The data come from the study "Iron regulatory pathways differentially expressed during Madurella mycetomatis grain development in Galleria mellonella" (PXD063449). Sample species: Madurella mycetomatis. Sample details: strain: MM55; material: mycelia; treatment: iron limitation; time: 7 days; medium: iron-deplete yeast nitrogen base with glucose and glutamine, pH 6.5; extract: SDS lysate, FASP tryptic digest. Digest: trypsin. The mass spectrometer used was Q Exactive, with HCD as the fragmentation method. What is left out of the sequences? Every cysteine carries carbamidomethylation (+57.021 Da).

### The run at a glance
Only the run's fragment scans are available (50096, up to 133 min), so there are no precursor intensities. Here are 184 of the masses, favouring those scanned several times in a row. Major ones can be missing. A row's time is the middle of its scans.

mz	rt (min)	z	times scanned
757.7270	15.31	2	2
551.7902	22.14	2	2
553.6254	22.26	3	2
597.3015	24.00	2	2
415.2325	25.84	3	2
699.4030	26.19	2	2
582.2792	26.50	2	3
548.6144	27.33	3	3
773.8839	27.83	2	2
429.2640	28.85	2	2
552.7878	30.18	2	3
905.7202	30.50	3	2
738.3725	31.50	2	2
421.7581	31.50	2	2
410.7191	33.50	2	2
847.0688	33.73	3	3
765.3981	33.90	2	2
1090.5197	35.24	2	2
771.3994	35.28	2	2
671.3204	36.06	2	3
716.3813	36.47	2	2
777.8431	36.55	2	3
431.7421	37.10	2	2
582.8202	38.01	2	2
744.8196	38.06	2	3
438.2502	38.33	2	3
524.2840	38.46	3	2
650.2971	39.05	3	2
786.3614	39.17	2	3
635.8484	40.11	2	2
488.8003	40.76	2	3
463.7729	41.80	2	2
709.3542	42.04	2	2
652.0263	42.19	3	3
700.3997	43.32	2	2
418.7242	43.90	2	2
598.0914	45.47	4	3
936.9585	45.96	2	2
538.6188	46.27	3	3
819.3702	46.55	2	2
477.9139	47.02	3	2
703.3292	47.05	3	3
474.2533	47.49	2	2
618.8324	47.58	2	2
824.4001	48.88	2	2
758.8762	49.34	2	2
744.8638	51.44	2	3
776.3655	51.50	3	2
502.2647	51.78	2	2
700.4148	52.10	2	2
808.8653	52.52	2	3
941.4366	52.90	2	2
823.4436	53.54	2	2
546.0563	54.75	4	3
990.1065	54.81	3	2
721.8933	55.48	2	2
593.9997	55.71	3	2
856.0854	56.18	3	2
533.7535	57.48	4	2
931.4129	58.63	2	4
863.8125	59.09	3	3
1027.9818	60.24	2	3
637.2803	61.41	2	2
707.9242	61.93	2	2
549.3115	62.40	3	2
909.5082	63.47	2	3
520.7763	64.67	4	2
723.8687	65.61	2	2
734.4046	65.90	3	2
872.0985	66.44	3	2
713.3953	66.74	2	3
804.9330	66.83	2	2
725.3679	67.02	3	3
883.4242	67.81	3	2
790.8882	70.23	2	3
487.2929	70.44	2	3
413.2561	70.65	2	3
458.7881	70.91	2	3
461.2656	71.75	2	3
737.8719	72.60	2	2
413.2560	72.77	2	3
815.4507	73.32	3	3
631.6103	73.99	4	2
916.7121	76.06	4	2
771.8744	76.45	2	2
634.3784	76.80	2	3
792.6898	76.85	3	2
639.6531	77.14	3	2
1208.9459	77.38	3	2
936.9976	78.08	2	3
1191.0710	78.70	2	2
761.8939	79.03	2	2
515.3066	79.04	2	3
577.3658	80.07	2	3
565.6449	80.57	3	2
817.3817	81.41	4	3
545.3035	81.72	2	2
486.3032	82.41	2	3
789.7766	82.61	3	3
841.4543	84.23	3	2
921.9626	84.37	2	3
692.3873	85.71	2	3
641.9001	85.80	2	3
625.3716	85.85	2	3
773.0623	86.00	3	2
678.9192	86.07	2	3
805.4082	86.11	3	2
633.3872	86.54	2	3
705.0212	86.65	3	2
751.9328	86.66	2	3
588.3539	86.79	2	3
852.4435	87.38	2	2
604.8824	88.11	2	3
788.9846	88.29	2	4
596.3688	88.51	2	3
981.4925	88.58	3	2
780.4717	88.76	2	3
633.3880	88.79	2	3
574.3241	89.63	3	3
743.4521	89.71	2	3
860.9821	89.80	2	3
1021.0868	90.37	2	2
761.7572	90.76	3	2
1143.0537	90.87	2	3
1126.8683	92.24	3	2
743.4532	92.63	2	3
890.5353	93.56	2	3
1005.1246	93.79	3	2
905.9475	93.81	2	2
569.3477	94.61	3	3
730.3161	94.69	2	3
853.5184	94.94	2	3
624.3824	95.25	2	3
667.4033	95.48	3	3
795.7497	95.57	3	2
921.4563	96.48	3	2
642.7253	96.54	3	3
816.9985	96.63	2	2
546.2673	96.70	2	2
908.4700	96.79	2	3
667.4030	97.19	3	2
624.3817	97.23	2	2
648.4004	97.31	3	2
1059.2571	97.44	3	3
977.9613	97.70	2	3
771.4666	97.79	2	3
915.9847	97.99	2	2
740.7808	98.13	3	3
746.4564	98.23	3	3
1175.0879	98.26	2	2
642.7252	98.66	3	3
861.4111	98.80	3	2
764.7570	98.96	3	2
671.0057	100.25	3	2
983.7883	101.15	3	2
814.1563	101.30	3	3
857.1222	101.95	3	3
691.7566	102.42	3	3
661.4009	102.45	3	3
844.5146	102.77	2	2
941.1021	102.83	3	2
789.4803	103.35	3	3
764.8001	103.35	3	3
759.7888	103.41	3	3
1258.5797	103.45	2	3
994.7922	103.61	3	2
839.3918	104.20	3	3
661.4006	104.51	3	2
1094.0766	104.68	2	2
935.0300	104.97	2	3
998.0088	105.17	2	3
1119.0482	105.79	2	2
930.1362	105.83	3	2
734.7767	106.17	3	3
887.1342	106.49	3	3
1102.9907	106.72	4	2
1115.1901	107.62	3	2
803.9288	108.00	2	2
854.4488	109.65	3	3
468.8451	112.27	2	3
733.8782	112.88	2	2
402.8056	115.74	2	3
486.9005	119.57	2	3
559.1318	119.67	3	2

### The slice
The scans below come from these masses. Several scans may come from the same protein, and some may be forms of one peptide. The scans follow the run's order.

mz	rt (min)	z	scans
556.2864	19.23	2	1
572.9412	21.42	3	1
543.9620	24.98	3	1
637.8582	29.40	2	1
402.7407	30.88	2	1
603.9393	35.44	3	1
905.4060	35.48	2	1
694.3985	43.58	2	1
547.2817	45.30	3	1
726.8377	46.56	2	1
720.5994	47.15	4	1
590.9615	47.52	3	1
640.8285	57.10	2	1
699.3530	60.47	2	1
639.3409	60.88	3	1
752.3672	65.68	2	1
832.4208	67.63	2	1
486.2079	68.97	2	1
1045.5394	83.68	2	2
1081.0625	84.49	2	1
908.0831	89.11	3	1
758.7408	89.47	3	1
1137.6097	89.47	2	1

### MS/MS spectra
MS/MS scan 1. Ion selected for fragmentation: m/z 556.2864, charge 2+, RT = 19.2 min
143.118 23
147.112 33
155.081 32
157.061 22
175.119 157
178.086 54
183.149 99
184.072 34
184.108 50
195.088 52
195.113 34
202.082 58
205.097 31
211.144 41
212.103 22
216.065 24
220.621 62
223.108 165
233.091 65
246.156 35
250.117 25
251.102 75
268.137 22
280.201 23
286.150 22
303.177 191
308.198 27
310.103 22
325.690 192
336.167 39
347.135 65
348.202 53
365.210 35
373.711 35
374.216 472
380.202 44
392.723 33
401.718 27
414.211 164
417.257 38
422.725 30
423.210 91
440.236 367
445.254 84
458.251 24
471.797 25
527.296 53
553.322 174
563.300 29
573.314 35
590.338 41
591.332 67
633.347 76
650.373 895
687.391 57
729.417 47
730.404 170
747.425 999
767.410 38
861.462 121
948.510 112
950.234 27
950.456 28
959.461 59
Candidates: {"YSNPPIHGAR": "99%"}
Source protein: Aspartate aminotransferase (MMYC01_201510, A0A175WEB7)
Interpreted peaks: y1 175.119 | int PI-CO 183.149 | int SN-H2O 184.072 | int NP-CO 184.108 | int HG 195.088 | int PP 195.113 | int SN 202.082 | int PI 211.144 | int NP 212.103 | a2 223.108 | b2-H2O 233.091 | y2 246.156 | b2 251.102 | y3-NH3 286.150 | y3 303.177 | int PPI 308.198 | y6^2 325.690 | b3-H2O 347.135 | int PIH 348.202 | y7^2 374.216 | y8-NH3^2 422.725 | y4-NH3 423.210 | y4 440.236 | int PPIH 445.254 | y5 553.322 | int PPIHGA 573.314 | y6-NH3 633.347 | y6 650.373 | y7-NH3 730.404 | y7 747.425 | y8 861.462

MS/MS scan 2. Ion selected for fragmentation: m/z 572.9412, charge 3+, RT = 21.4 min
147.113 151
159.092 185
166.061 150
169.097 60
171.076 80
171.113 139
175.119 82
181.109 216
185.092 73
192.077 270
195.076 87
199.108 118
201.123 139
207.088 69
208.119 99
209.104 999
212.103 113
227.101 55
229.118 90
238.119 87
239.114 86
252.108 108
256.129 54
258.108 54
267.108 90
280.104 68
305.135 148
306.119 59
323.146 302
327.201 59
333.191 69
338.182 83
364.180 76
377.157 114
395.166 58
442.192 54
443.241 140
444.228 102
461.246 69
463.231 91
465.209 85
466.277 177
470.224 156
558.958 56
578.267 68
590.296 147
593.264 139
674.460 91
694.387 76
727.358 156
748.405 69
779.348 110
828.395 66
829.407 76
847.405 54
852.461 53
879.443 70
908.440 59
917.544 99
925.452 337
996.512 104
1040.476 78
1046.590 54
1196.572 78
Candidates: {"AHNPTGVDPTHEQWK": "99%"}
Source protein: Aspartate aminotransferase (MMYC01_201510, A0A175WEB7)
Interpreted peaks: y1 147.113 | Imm-W 159.092 | int PT-CO 171.113 | a2 181.109 | int PT 199.108 | b2 209.104 | int NP 212.103 | int PTG-H2O 238.119 | int TH 239.114 | int HN 252.108 | int PTG 256.129 | int EQ 258.108 | int HE 267.108 | b3-H2O 305.135 | b3-NH3 306.119 | b3 323.146 | y2 333.191 | y5^2 364.180 | int HEQ-H2O 377.157 | int HEQ 395.166 | y3-H2O 443.241 | y3-NH3 444.228 | y3 461.246 | y7^2 463.231 | int PTHE 465.209 | int PTGVD 470.224 | b6 578.267 | y4 590.296 | int PTHEQ 593.264 | y5 727.358 | int PTHEQW 779.348 | y6 828.395 | y7 925.452 | y8 1040.476 | y10 1196.572

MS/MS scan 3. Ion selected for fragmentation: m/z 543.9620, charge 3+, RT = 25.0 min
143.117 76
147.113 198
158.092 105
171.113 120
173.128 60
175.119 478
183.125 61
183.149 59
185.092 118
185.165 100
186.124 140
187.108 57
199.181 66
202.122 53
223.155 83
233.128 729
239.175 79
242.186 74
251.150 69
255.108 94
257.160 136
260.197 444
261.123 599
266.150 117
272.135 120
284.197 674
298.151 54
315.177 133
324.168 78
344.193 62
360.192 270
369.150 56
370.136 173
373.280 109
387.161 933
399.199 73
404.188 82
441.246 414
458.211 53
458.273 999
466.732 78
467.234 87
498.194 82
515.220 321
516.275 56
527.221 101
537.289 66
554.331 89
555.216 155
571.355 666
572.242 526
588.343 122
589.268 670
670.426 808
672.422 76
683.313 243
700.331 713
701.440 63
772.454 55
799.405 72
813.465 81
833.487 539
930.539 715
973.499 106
Candidates: {"RDDQGKPYVLPSVR": "99%"}
Source protein: Aspartate aminotransferase (MMYC01_201510, A0A175WEB7)
Interpreted peaks: y1-NH3 158.092 | y1 175.119 | int PS 185.092 | int GK 186.124 | int SV 187.108 | int PY-CO 233.128 | b2-NH3 255.108 | y2-NH3 257.160 | int PY 261.123 | b2 272.135 | y3-NH3 344.193 | int PYV 360.192 | b3-H2O 369.150 | b3-NH3 370.136 | b3 387.161 | b7^2 399.199 | y4-NH3 441.246 | y4 458.273 | b4-NH3 498.194 | b4 515.220 | y5-NH3 554.331 | b5-NH3 555.216 | y5 571.355 | b5 572.242 | y6 670.426 | b6-NH3 683.313 | b6 700.331 | y7 833.487 | y8 930.539

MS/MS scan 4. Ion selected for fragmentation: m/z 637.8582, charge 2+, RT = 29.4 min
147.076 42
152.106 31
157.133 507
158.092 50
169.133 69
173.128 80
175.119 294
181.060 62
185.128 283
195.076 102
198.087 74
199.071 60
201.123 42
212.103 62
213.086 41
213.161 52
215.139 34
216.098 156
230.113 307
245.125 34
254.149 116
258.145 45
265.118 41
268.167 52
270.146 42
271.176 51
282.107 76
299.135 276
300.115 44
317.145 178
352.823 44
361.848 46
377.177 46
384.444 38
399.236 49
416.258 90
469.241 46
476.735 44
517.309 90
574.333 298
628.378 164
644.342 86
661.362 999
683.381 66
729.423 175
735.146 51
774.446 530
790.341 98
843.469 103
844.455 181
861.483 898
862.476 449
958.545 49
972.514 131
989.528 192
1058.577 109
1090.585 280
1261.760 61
Candidates: {"AITQSISGTGALR": "99%"}
Source protein: Aspartate aminotransferase (MMYC01_201510, A0A175WEB7)
Interpreted peaks: a2 157.133 | y1-NH3 158.092 | int SI-CO 173.128 | y1 175.119 | b2 185.128 | int QS-H2O 198.087 | int SI 201.123 | int TQ-H2O 212.103 | int IT 215.139 | int QS 216.098 | int TQ 230.113 | int ISG 258.145 | b3-H2O 268.167 | y2-NH3 271.176 | int TQS-H2O 299.135 | int TQS 317.145 | y4-NH3 399.236 | y4 416.258 | y5 517.309 | y6 574.333 | y7-NH3 644.342 | y7 661.362 | y8 774.446 | y9-H2O 843.469 | y9-NH3 844.455 | y9 861.483 | y10-NH3 972.514 | y10 989.528 | y11 1090.585

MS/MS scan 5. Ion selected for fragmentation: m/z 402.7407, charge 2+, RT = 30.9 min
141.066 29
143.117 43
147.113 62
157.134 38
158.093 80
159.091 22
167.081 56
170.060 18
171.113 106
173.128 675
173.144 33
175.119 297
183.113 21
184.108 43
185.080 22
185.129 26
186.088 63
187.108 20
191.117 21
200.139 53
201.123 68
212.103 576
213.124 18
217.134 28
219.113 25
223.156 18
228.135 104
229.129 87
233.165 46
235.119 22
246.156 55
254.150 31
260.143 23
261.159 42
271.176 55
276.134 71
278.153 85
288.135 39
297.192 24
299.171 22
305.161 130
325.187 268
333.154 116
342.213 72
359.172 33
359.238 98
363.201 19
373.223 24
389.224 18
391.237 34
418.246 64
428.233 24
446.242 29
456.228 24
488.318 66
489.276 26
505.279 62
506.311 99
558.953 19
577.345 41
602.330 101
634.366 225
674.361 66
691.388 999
Candidates: {"IGGAFLAR": "99%"}
Source protein: Aspartate aminotransferase (MMYC01_201510, A0A175WEB7)
Interpreted peaks: a2 143.117 | int LA-CO 157.134 | y1-NH3 158.093 | b2 171.113 | y1 175.119 | int LA 185.129 | int GGA 186.088 | int AF-CO 191.117 | a3 200.139 | int AF 219.113 | b3 228.135 | y2-NH3 229.129 | int FL-CO 233.165 | y2 246.156 | int FL 261.159 | a4 271.176 | int GAF 276.134 | b4 299.171 | int GGAF 333.154 | y3-NH3 342.213 | y3 359.238 | a5 418.246 | b5-H2O 428.233 | b5 446.242 | y4 506.311 | y5 577.345 | y6 634.366 | y7-NH3 674.361 | y7 691.388

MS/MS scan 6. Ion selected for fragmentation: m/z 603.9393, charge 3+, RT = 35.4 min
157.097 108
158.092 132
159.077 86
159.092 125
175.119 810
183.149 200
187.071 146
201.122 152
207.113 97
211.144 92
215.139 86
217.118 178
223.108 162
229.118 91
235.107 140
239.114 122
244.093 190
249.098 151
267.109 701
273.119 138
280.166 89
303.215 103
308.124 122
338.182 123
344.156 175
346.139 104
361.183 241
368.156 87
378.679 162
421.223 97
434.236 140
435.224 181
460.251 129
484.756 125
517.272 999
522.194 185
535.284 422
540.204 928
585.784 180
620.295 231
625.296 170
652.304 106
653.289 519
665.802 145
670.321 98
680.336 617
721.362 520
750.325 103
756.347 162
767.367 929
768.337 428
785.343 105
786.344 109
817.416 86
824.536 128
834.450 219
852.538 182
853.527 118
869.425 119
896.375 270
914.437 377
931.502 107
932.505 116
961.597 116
Candidates: {"HETGDIDQFSYGVADR": "99%"}
Source protein: Glutamine synthetase (MMYC01_200251, A0A175WHV6)
Interpreted peaks: int GV 157.097 | y1-NH3 158.092 | int TG 159.077 | y1 175.119 | int AD 187.071 | int DI-CO 201.122 | int FS-CO 207.113 | int DI 229.118 | int FS 235.107 | a2 239.114 | int DQ 244.093 | b2-H2O 249.098 | b2 267.109 | y2-NH3 273.119 | int SYG 308.124 | y3-NH3 344.156 | y3 361.183 | b3 368.156 | y4 460.251 | y5 517.272 | b5-H2O 522.194 | b5 540.204 | a6 625.296 | b6 653.289 | y6 680.336 | y7 767.367 | b8 896.375 | y8 914.437

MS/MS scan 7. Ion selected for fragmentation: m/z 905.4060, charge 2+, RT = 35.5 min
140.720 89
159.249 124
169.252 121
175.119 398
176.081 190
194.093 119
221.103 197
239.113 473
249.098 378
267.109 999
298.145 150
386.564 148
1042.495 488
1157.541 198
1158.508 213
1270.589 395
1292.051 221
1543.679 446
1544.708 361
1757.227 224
Candidates: {"HETGDIDQFSYGVADR": "90%"}
Source protein: Glutamine synthetase (MMYC01_200251, A0A175WHV6)
Interpreted peaks: y1 175.119 | a2 239.113 | b2-H2O 249.098 | b2 267.109 | y9 1042.495 | y10 1157.541 | y11 1270.589 | y14 1543.679

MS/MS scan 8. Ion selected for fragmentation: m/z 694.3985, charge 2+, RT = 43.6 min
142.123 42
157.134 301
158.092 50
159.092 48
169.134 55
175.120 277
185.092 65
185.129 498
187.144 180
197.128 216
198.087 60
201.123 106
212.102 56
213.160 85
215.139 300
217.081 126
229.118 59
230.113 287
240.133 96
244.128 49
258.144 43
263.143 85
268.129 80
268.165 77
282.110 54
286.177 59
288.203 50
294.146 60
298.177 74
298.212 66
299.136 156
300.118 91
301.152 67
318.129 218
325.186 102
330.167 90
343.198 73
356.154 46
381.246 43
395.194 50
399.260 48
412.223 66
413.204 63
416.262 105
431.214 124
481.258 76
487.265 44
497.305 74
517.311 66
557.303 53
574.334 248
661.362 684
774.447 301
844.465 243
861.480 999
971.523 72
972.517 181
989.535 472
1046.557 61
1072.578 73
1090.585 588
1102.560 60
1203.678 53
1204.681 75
Against scan 4, this peptide measures about 113.08 Da heavier. Shared peaks include that scan's y4, y5, y6, y7, y8, y9, y10 and y11. Shifted by that mass: that scan's b2 to 298.212 (b3 here).
Candidates: {"LAITQSISGTGALR": "99%"}
Source protein: Aspartate aminotransferase (MMYC01_201510, A0A175WEB7)
Interpreted peaks: a2 157.134 | y1-NH3 158.092 | y1 175.120 | b2 185.129 | int IT-CO 187.144 | int IT-H2O 197.128 | int SI 201.123 | int TQ-H2O 212.102 | int IT 215.139 | int TQ 230.113 | int ISG-H2O 240.133 | int ISG 258.144 | int AIT-H2O 268.165 | int AIT 286.177 | y2 288.203 | b3 298.212 | int ITQ-H2O 325.186 | int ITQ 343.198 | b4-H2O 381.246 | b4 399.260 | y4 416.262 | y5 517.311 | y6-NH3 557.303 | y6 574.334 | y7 661.362 | y8 774.447 | y9 861.480 | y10-H2O 971.523 | y10 989.535 | y11-H2O 1072.578 | y11 1090.585 | y12 1203.678 | y12 iso1 1204.681

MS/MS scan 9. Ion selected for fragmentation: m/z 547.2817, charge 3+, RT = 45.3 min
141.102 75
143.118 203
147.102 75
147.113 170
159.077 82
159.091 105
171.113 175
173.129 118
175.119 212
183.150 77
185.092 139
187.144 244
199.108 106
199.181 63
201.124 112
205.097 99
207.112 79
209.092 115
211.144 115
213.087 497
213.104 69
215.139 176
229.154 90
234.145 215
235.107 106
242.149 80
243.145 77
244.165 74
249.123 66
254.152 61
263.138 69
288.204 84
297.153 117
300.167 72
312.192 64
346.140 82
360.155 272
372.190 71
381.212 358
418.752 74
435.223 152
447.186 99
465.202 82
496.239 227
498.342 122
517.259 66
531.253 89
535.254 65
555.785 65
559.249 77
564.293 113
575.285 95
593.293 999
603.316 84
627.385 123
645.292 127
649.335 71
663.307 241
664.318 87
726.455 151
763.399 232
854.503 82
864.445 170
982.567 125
Candidates: {"NKEYAGITGLPDFSK": "99%"}
Source protein: Aspartate aminotransferase (MMYC01_201510, A0A175WEB7)
Interpreted peaks: y1 147.113 | y2 234.145 | int AGI 242.149 | b2 243.145 | y5^2 297.153 | int PDF 360.155 | b3 372.190 | y3 381.212 | int PDFS 447.186 | y4 496.239 | b4 535.254 | b11-NH3^2 564.293 | y5-H2O 575.285 | y5 593.293 | b6-H2O 645.292 | b6 663.307 | y7 763.399 | y8 864.445

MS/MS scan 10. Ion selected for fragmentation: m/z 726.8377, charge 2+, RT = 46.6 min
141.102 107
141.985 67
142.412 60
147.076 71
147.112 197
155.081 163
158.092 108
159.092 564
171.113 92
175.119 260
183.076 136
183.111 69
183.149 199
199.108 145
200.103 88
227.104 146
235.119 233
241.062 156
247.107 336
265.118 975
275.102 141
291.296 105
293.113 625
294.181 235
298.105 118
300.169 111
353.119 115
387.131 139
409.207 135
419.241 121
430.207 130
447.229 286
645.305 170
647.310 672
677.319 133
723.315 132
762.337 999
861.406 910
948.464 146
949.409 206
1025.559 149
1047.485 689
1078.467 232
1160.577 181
Candidates: {"EYIWVDAEGNTR": "99%"}
Source protein: Glutamine synthetase (MMYC01_200251, A0A175WHV6)
Interpreted peaks: y1-NH3 158.092 | Imm-W 159.092 | y1 175.119 | a2 265.118 | b2-H2O 275.102 | b2 293.113 | int IW 300.169 | y4-NH3 430.207 | y4 447.229 | y6 647.310 | y7 762.337 | y8 861.406 | y9 1047.485 | y10 1160.577

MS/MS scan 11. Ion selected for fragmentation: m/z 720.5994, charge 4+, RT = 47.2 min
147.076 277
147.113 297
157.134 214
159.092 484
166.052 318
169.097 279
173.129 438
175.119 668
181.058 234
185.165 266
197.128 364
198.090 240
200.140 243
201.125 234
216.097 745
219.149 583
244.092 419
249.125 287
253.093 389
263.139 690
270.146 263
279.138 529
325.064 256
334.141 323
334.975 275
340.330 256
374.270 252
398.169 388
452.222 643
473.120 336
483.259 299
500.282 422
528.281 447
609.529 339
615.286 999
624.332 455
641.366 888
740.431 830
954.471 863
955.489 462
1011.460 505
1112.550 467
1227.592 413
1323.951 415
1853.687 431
Candidates: {"KGDNILVLAECWNHDGTPNKYNYR at M+2": "90%"}
Source protein: Glutamine synthetase (MMYC01_200251, A0A175WHV6)
Interpreted peaks: Imm-W 159.092 | b2-NH3 169.097 | y1 175.119 | int HD 253.093 | b4-NH3 398.169 | y3 452.222 | a5 500.282 | b5 528.281 | y4 615.286 | b6-NH3 624.332 | b6 641.366 | b7 740.431 | y7 954.471 | y9 1112.550 | y10 1227.592

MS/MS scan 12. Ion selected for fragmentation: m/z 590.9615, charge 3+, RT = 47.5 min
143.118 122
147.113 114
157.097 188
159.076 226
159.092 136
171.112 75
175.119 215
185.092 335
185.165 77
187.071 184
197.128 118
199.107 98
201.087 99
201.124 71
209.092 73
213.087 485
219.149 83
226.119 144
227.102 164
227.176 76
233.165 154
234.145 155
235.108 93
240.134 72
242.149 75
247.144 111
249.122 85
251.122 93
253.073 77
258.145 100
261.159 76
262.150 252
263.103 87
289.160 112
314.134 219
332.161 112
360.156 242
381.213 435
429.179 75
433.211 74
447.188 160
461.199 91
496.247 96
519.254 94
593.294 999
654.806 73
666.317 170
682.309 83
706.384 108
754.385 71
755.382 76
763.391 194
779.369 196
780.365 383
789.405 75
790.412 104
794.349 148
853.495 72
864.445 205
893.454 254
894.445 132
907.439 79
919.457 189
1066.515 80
Compared with scan 9, this peptide measures about 131.04 Da heavier. Recurring here: that scan's y1, y2, y3, y5, y7 and y8. Shifted by that mass: scan 9's b6 to 794.349 (b7 here).
Candidates: {"MNKEYAGITGLPDFSK": "99%"}
Source protein: Aspartate aminotransferase (MMYC01_201510, A0A175WEB7)
Interpreted peaks: y1 147.113 | y2 234.145 | int AGI 242.149 | int PDF 360.156 | y3 381.213 | int PDFS 447.188 | y5 593.294 | y6 706.384 | y7 763.391 | b7 794.349 | y8 864.445 | b8 907.439

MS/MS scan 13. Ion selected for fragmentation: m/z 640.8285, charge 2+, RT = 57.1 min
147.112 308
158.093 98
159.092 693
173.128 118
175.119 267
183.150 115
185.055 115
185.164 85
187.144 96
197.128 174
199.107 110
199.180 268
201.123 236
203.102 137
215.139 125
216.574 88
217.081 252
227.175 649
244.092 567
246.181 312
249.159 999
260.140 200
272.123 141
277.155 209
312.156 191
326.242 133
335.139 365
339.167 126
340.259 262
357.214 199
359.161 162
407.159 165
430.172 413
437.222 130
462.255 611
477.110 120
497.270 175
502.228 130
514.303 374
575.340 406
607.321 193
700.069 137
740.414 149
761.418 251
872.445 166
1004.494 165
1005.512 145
Candidates: {"LYDQWLSEVK": "99%"}
Source protein: Aspartate aminotransferase (MMYC01_201510, A0A175WEB7)
Interpreted peaks: y1 147.112 | Imm-W 159.092 | y2 246.181 | a2 249.159 | b2 277.155 | y3-H2O 357.214 | int DQW 430.172 | y4 462.255 | b4-H2O 502.228 | y5 575.340 | y6 761.418 | y7-NH3 872.445 | y8 1004.494

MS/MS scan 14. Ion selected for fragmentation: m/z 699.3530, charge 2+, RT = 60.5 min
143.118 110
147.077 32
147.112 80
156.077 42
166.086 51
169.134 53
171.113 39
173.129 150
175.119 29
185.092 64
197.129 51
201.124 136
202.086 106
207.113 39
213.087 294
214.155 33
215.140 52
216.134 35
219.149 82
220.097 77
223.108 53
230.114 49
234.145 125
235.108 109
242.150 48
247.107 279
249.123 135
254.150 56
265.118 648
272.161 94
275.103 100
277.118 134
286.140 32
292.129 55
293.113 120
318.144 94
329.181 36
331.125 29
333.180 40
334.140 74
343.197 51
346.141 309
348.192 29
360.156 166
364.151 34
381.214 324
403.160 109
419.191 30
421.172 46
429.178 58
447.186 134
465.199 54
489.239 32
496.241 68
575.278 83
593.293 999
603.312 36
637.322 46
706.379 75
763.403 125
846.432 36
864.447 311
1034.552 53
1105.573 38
Compared with scan 9, the neutral mass is about 242.13 Da lighter. Shared peaks include scan 9's y1, y2, y3, y4, y5, y7 and y8. Moved by the same mass: scan 9's b6 to 421.172 (b4 here).
Candidates: {"EYAGITGLPDFSK": "99%"}
Source protein: Aspartate aminotransferase (MMYC01_201510, A0A175WEB7)
Interpreted peaks: int GI-CO 143.118 | y1 147.112 | int GI 171.113 | int PD-CO 185.092 | int IT-H2O 197.129 | int YA-CO 207.113 | int PD 213.087 | int IT 215.140 | y2-H2O 216.134 | y2 234.145 | int YA 235.108 | int AGI 242.150 | int GIT-H2O 254.150 | a2 265.118 | int GIT 272.161 | b2-H2O 275.103 | int YAG 292.129 | b2 293.113 | int GITG 329.181 | int AGIT 343.197 | b3-H2O 346.141 | int PDF 360.156 | b3 364.151 | y3 381.214 | b4-H2O 403.160 | b4 421.172 | int PDFS 447.186 | y4 496.241 | y5-H2O 575.278 | y5 593.293 | y6 706.379 | y7 763.403 | y8-H2O 846.432 | y8 864.447 | y10 1034.552

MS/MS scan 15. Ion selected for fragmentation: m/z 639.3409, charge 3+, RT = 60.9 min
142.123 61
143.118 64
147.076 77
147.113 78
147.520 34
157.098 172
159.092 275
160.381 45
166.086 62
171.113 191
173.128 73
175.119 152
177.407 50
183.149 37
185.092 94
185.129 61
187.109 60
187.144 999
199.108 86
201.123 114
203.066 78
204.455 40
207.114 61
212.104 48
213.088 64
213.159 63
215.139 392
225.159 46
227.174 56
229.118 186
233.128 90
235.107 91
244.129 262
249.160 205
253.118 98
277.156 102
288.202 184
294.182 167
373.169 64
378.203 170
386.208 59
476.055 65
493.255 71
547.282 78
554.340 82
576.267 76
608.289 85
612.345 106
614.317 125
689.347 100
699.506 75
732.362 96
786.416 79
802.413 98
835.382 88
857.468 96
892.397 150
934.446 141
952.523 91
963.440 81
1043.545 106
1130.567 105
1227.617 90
Candidates: {"TIYIPTPSWANHAAVFK": "99%"}
Source protein: Aspartate aminotransferase (MMYC01_201510, A0A175WEB7)
Interpreted peaks: y1 147.113 | Imm-W 159.092 | a2 187.144 | b2 215.139 | y2-NH3 277.156 | y2 294.182 | b3 378.203 | y11^2 614.317 | y7 786.416 | y8 857.468 | y9 1043.545 | y11 1227.617

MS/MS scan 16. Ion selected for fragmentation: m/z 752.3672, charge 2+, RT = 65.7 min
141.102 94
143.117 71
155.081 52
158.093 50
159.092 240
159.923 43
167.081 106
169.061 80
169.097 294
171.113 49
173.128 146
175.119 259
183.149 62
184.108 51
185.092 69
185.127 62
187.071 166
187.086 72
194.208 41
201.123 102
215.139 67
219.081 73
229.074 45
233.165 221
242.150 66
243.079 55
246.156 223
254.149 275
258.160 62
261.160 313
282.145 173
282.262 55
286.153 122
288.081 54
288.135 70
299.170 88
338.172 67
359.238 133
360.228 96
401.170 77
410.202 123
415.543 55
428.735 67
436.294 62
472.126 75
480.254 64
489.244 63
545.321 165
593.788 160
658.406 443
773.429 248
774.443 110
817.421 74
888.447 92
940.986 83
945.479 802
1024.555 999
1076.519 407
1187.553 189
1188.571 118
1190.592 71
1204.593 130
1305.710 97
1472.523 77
Candidates: {"EGIQMGDDLWIAR": "99%"}
Source protein: Glutamine synthetase (MMYC01_200251, A0A175WHV6)
Interpreted peaks: int GI-CO 143.117 | y1-NH3 158.093 | Imm-W 159.092 | b2-H2O 169.061 | int GI 171.113 | y1 175.119 | int IA 185.127 | b2 187.071 | int IQ 242.150 | y2 246.156 | b3-H2O 282.145 | int GDD 288.081 | int GIQ 299.170 | y3 359.238 | b4-H2O 410.202 | y4 545.321 | y10-H2O^2 593.788 | y5 658.406 | y6 773.429 | y7 888.447 | y8 945.479 | y9 1076.519 | y10-NH3 1187.553 | y10 1204.593

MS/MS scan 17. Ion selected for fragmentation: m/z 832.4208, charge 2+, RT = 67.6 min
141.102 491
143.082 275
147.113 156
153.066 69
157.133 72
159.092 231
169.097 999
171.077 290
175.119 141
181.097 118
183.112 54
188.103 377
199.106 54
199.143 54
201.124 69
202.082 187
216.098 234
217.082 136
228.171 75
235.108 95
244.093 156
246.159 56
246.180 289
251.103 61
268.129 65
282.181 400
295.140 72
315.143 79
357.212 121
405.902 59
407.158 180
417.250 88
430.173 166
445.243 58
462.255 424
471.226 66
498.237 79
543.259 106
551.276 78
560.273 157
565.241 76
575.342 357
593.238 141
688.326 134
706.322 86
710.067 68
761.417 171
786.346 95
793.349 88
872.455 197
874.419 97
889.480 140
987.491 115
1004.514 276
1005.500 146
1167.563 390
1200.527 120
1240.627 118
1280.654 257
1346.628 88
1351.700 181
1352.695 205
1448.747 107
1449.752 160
Relative to scan 13, the neutral mass is about 383.18 Da heavier. Shared peaks include scan 13's y1, y2, y4, y5, y6 and y8.
Candidates: {"NTPALYDQWLSEVK": "99%"}
Source protein: Aspartate aminotransferase (MMYC01_201510, A0A175WEB7)
Interpreted peaks: y1 147.113 | Imm-W 159.092 | a2 188.103 | b2 216.098 | y2-H2O 228.171 | y2 246.180 | int PAL 282.181 | b3-H2O 295.140 | y3-H2O 357.212 | int YDQ 407.158 | int DQW 430.173 | y7^2 445.243 | y4 462.255 | int DQWL 543.259 | int PALYD 560.273 | y5 575.342 | int YDQW 593.238 | int PALYDQ 688.326 | y6 761.417 | y7-NH3 872.455 | y7 889.480 | y8-NH3 987.491 | y8 1004.514 | y9 1167.563 | y10 1280.654 | y11 1351.700 | y11 iso1 1352.695 | y12 1448.747 | y12 iso1 1449.752

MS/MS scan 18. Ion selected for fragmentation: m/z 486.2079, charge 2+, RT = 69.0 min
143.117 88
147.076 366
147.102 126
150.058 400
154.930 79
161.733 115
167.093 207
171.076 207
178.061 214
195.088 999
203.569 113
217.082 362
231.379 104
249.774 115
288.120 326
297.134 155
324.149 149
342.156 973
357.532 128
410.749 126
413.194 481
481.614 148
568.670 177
Candidates: {"GHFAFFDM": "95%"}
Source protein: Aspartate aminotransferase (MMYC01_201510, A0A175WEB7)
Interpreted peaks: y1 150.058 | a2 167.093 | b2 195.088 | b3-H2O 324.149 | b3 342.156 | b4 413.194

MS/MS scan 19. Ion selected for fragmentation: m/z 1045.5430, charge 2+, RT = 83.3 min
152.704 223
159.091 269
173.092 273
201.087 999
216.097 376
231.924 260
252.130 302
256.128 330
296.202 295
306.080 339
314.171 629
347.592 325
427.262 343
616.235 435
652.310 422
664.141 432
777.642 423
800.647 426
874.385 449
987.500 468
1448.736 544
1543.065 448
Candidates: {"AEILNTPALYDQWLSEVK": "60%", "none of these": "40%"}
Source protein: Aspartate aminotransferase (MMYC01_201510, A0A175WEB7), if the peptide is right
Interpreted peaks: Imm-W 159.091 | a2 173.092 | b2 201.087 | b3 314.171 | b4 427.262 | y12 1448.736

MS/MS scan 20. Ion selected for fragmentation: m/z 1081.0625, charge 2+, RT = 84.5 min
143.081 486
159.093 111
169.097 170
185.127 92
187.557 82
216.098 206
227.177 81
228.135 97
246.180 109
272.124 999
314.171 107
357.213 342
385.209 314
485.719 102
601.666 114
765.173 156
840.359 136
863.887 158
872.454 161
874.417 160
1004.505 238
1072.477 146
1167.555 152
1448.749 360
Against scan 17, the neutral mass is about 497.28 Da heavier. The peaks in common include scan 17's y2, y8, y9 and y12.
Candidates: {"AAEILNTPALYDQWLSEVK": "90%"}
Source protein: Aspartate aminotransferase (MMYC01_201510, A0A175WEB7)
Interpreted peaks: b2 143.081 | Imm-W 159.093 | int PA 169.097 | int AL 185.127 | int NT 216.098 | int IL 227.177 | int LN 228.135 | y2 246.180 | b3 272.124 | int AEI 314.171 | y3-H2O 357.213 | b4 385.209 | y7-NH3 872.454 | y8 1004.505 | y9 1167.555 | y12 1448.749

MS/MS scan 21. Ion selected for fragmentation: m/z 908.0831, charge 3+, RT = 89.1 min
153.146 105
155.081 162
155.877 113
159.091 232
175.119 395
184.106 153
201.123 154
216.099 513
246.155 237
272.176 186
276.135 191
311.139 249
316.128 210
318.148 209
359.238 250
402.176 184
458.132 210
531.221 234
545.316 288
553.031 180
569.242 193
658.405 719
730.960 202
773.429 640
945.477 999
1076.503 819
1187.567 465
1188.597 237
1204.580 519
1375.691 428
Compared with scan 16, the neutral mass is about 1218.51 Da heavier. Shared peaks include scan 16's y2, y3, y4, y5, y6, y8, y9 and y10.
Candidates: {"SQWEFQVGPCEGIQMGDDLWIAR": "99%"}
Source protein: Glutamine synthetase (MMYC01_200251, A0A175WHV6)
Interpreted peaks: int GP 155.081 | Imm-W 159.091 | y1 175.119 | b2 216.099 | y2 246.155 | int FQ 276.135 | int WE 316.128 | y3 359.238 | b3 402.176 | b4 531.221 | y4 545.316 | y5 658.405 | y6 773.429 | y8 945.477 | y9 1076.503 | y10-NH3 1187.567 | y10 1204.580

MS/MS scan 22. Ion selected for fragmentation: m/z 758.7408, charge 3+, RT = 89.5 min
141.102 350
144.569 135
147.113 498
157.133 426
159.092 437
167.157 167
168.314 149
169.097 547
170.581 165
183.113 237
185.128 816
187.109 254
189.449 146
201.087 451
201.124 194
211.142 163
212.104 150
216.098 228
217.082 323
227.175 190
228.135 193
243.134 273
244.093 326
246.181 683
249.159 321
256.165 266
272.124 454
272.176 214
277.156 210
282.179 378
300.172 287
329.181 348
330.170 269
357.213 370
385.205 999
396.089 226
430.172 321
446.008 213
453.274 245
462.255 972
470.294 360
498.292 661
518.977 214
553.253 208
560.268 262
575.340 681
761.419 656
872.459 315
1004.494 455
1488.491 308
Relative to scan 20, the neutral mass is about 113.09 Da heavier. The peaks in common include that scan's y2. Shifted by that mass: scan 20's b2 to 256.165 (b3 here), b3 to 385.205 (b4 here), b4 to 498.292 (b5 here).
Candidates: {"IAAEILNTPALYDQWLSEVK": "99%"}
Source protein: Aspartate aminotransferase (MMYC01_201510, A0A175WEB7)
Interpreted peaks: int PA-CO 141.102 | y1 147.113 | a2 157.133 | Imm-W 159.092 | int PA 169.097 | int LS-H2O 183.113 | b2 185.128 | int AE 201.087 | int LS 201.124 | int NT 216.098 | int SE 217.082 | int IL 227.175 | int LN 228.135 | int EI 243.134 | int DQ 244.093 | y2 246.181 | int LY-CO 249.159 | b3 256.165 | int AAE 272.124 | int WL-CO 272.176 | int LY 277.156 | int PAL 282.179 | int WL 300.172 | int LNT 329.181 | y3-H2O 357.213 | b4 385.205 | int DQW 430.172 | y4 462.255 | a5 470.294 | b5 498.292 | int PALYD 560.268 | y5 575.340 | y6 761.419

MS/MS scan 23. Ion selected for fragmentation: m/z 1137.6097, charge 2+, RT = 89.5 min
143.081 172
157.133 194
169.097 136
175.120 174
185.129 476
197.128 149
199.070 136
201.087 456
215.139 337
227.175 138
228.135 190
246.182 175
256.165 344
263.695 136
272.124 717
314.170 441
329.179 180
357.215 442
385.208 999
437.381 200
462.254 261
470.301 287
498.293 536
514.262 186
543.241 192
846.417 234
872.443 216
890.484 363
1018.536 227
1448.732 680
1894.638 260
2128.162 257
Same neutral mass as scan 22, in a different charge state and at about the same time. Shared peaks include that scan's b2, b3, b4, b5, y2 and y4.
Candidates: {"IAAEILNTPALYDQWLSEVK": "90%"}
Source protein: Aspartate aminotransferase (MMYC01_201510, A0A175WEB7)
Interpreted peaks: int AA 143.081 | a2 157.133 | int PA 169.097 | b2 185.129 | int AE 201.087 | int IL 227.175 | int LN 228.135 | y2 246.182 | b3 256.165 | int AAE 272.124 | int AEI 314.170 | int LNT 329.179 | y3-H2O 357.215 | b4 385.208 | y4 462.254 | b5 498.293 | y7-NH3 872.443 | y12 1448.732

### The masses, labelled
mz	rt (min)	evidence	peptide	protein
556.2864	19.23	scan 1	YSNPPIHGAR	Aspartate aminotransferase (A0A175WEB7)
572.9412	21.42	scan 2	AHNPTGVDPTHEQWK	Aspartate aminotransferase (A0A175WEB7)
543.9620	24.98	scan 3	RDDQGKPYVLPSVR	Aspartate aminotransferase (A0A175WEB7)
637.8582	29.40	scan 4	AITQSISGTGALR	Aspartate aminotransferase (A0A175WEB7)
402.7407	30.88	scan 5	IGGAFLAR	Aspartate aminotransferase (A0A175WEB7)
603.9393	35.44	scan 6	HETGDIDQFSYGVADR	Glutamine synthetase (A0A175WHV6)
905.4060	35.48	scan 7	HETGDIDQFSYGVADR	Glutamine synthetase (A0A175WHV6)
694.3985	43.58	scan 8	LAITQSISGTGALR	Aspartate aminotransferase (A0A175WEB7)
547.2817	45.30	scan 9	NKEYAGITGLPDFSK	Aspartate aminotransferase (A0A175WEB7)
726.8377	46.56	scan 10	EYIWVDAEGNTR	Glutamine synthetase (A0A175WHV6)
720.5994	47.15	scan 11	KGDNILVLAECWNHDGTPNKYNYR at M+2	Glutamine synthetase (A0A175WHV6)
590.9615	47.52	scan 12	MNKEYAGITGLPDFSK	Aspartate aminotransferase (A0A175WEB7)
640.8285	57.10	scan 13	LYDQWLSEVK	Aspartate aminotransferase (A0A175WEB7)
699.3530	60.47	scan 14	EYAGITGLPDFSK	Aspartate aminotransferase (A0A175WEB7)
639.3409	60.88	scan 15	TIYIPTPSWANHAAVFK	Aspartate aminotransferase (A0A175WEB7)
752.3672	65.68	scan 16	EGIQMGDDLWIAR	Glutamine synthetase (A0A175WHV6)
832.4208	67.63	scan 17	NTPALYDQWLSEVK	Aspartate aminotransferase (A0A175WEB7)
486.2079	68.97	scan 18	GHFAFFDM	Aspartate aminotransferase (A0A175WEB7)
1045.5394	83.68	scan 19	AEILNTPALYDQWLSEVK (uncertain)	Aspartate aminotransferase (A0A175WEB7), if the peptide is right
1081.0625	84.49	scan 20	AAEILNTPALYDQWLSEVK	Aspartate aminotransferase (A0A175WEB7)
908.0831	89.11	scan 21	SQWEFQVGPCEGIQMGDDLWIAR	Glutamine synthetase (A0A175WHV6)
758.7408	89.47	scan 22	IAAEILNTPALYDQWLSEVK	Aspartate aminotransferase (A0A175WEB7)
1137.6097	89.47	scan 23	IAAEILNTPALYDQWLSEVK	Aspartate aminotransferase (A0A175WEB7)

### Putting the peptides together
- Scans 1, 2, 3, 4, 5, 8, 9, 12, 13, 14, 15, 17, 18, 20, 22 and 23: 15 peptides of Aspartate aminotransferase (MMYC01_201510, A0A175WEB7). These scans cover residues 61-74, 85-100, 117-138, 145-161, 204-218, 228-235 and 307-336 of its 421 residues. Scan 19 may belong here too.
- Scans 6, 7, 10, 11, 16 and 21: 5 peptides of Glutamine synthetase (MMYC01_200251, A0A175WHV6). These scans cover residues 40-51, 102-125, 211-233 and 311-326 of its 373 residues.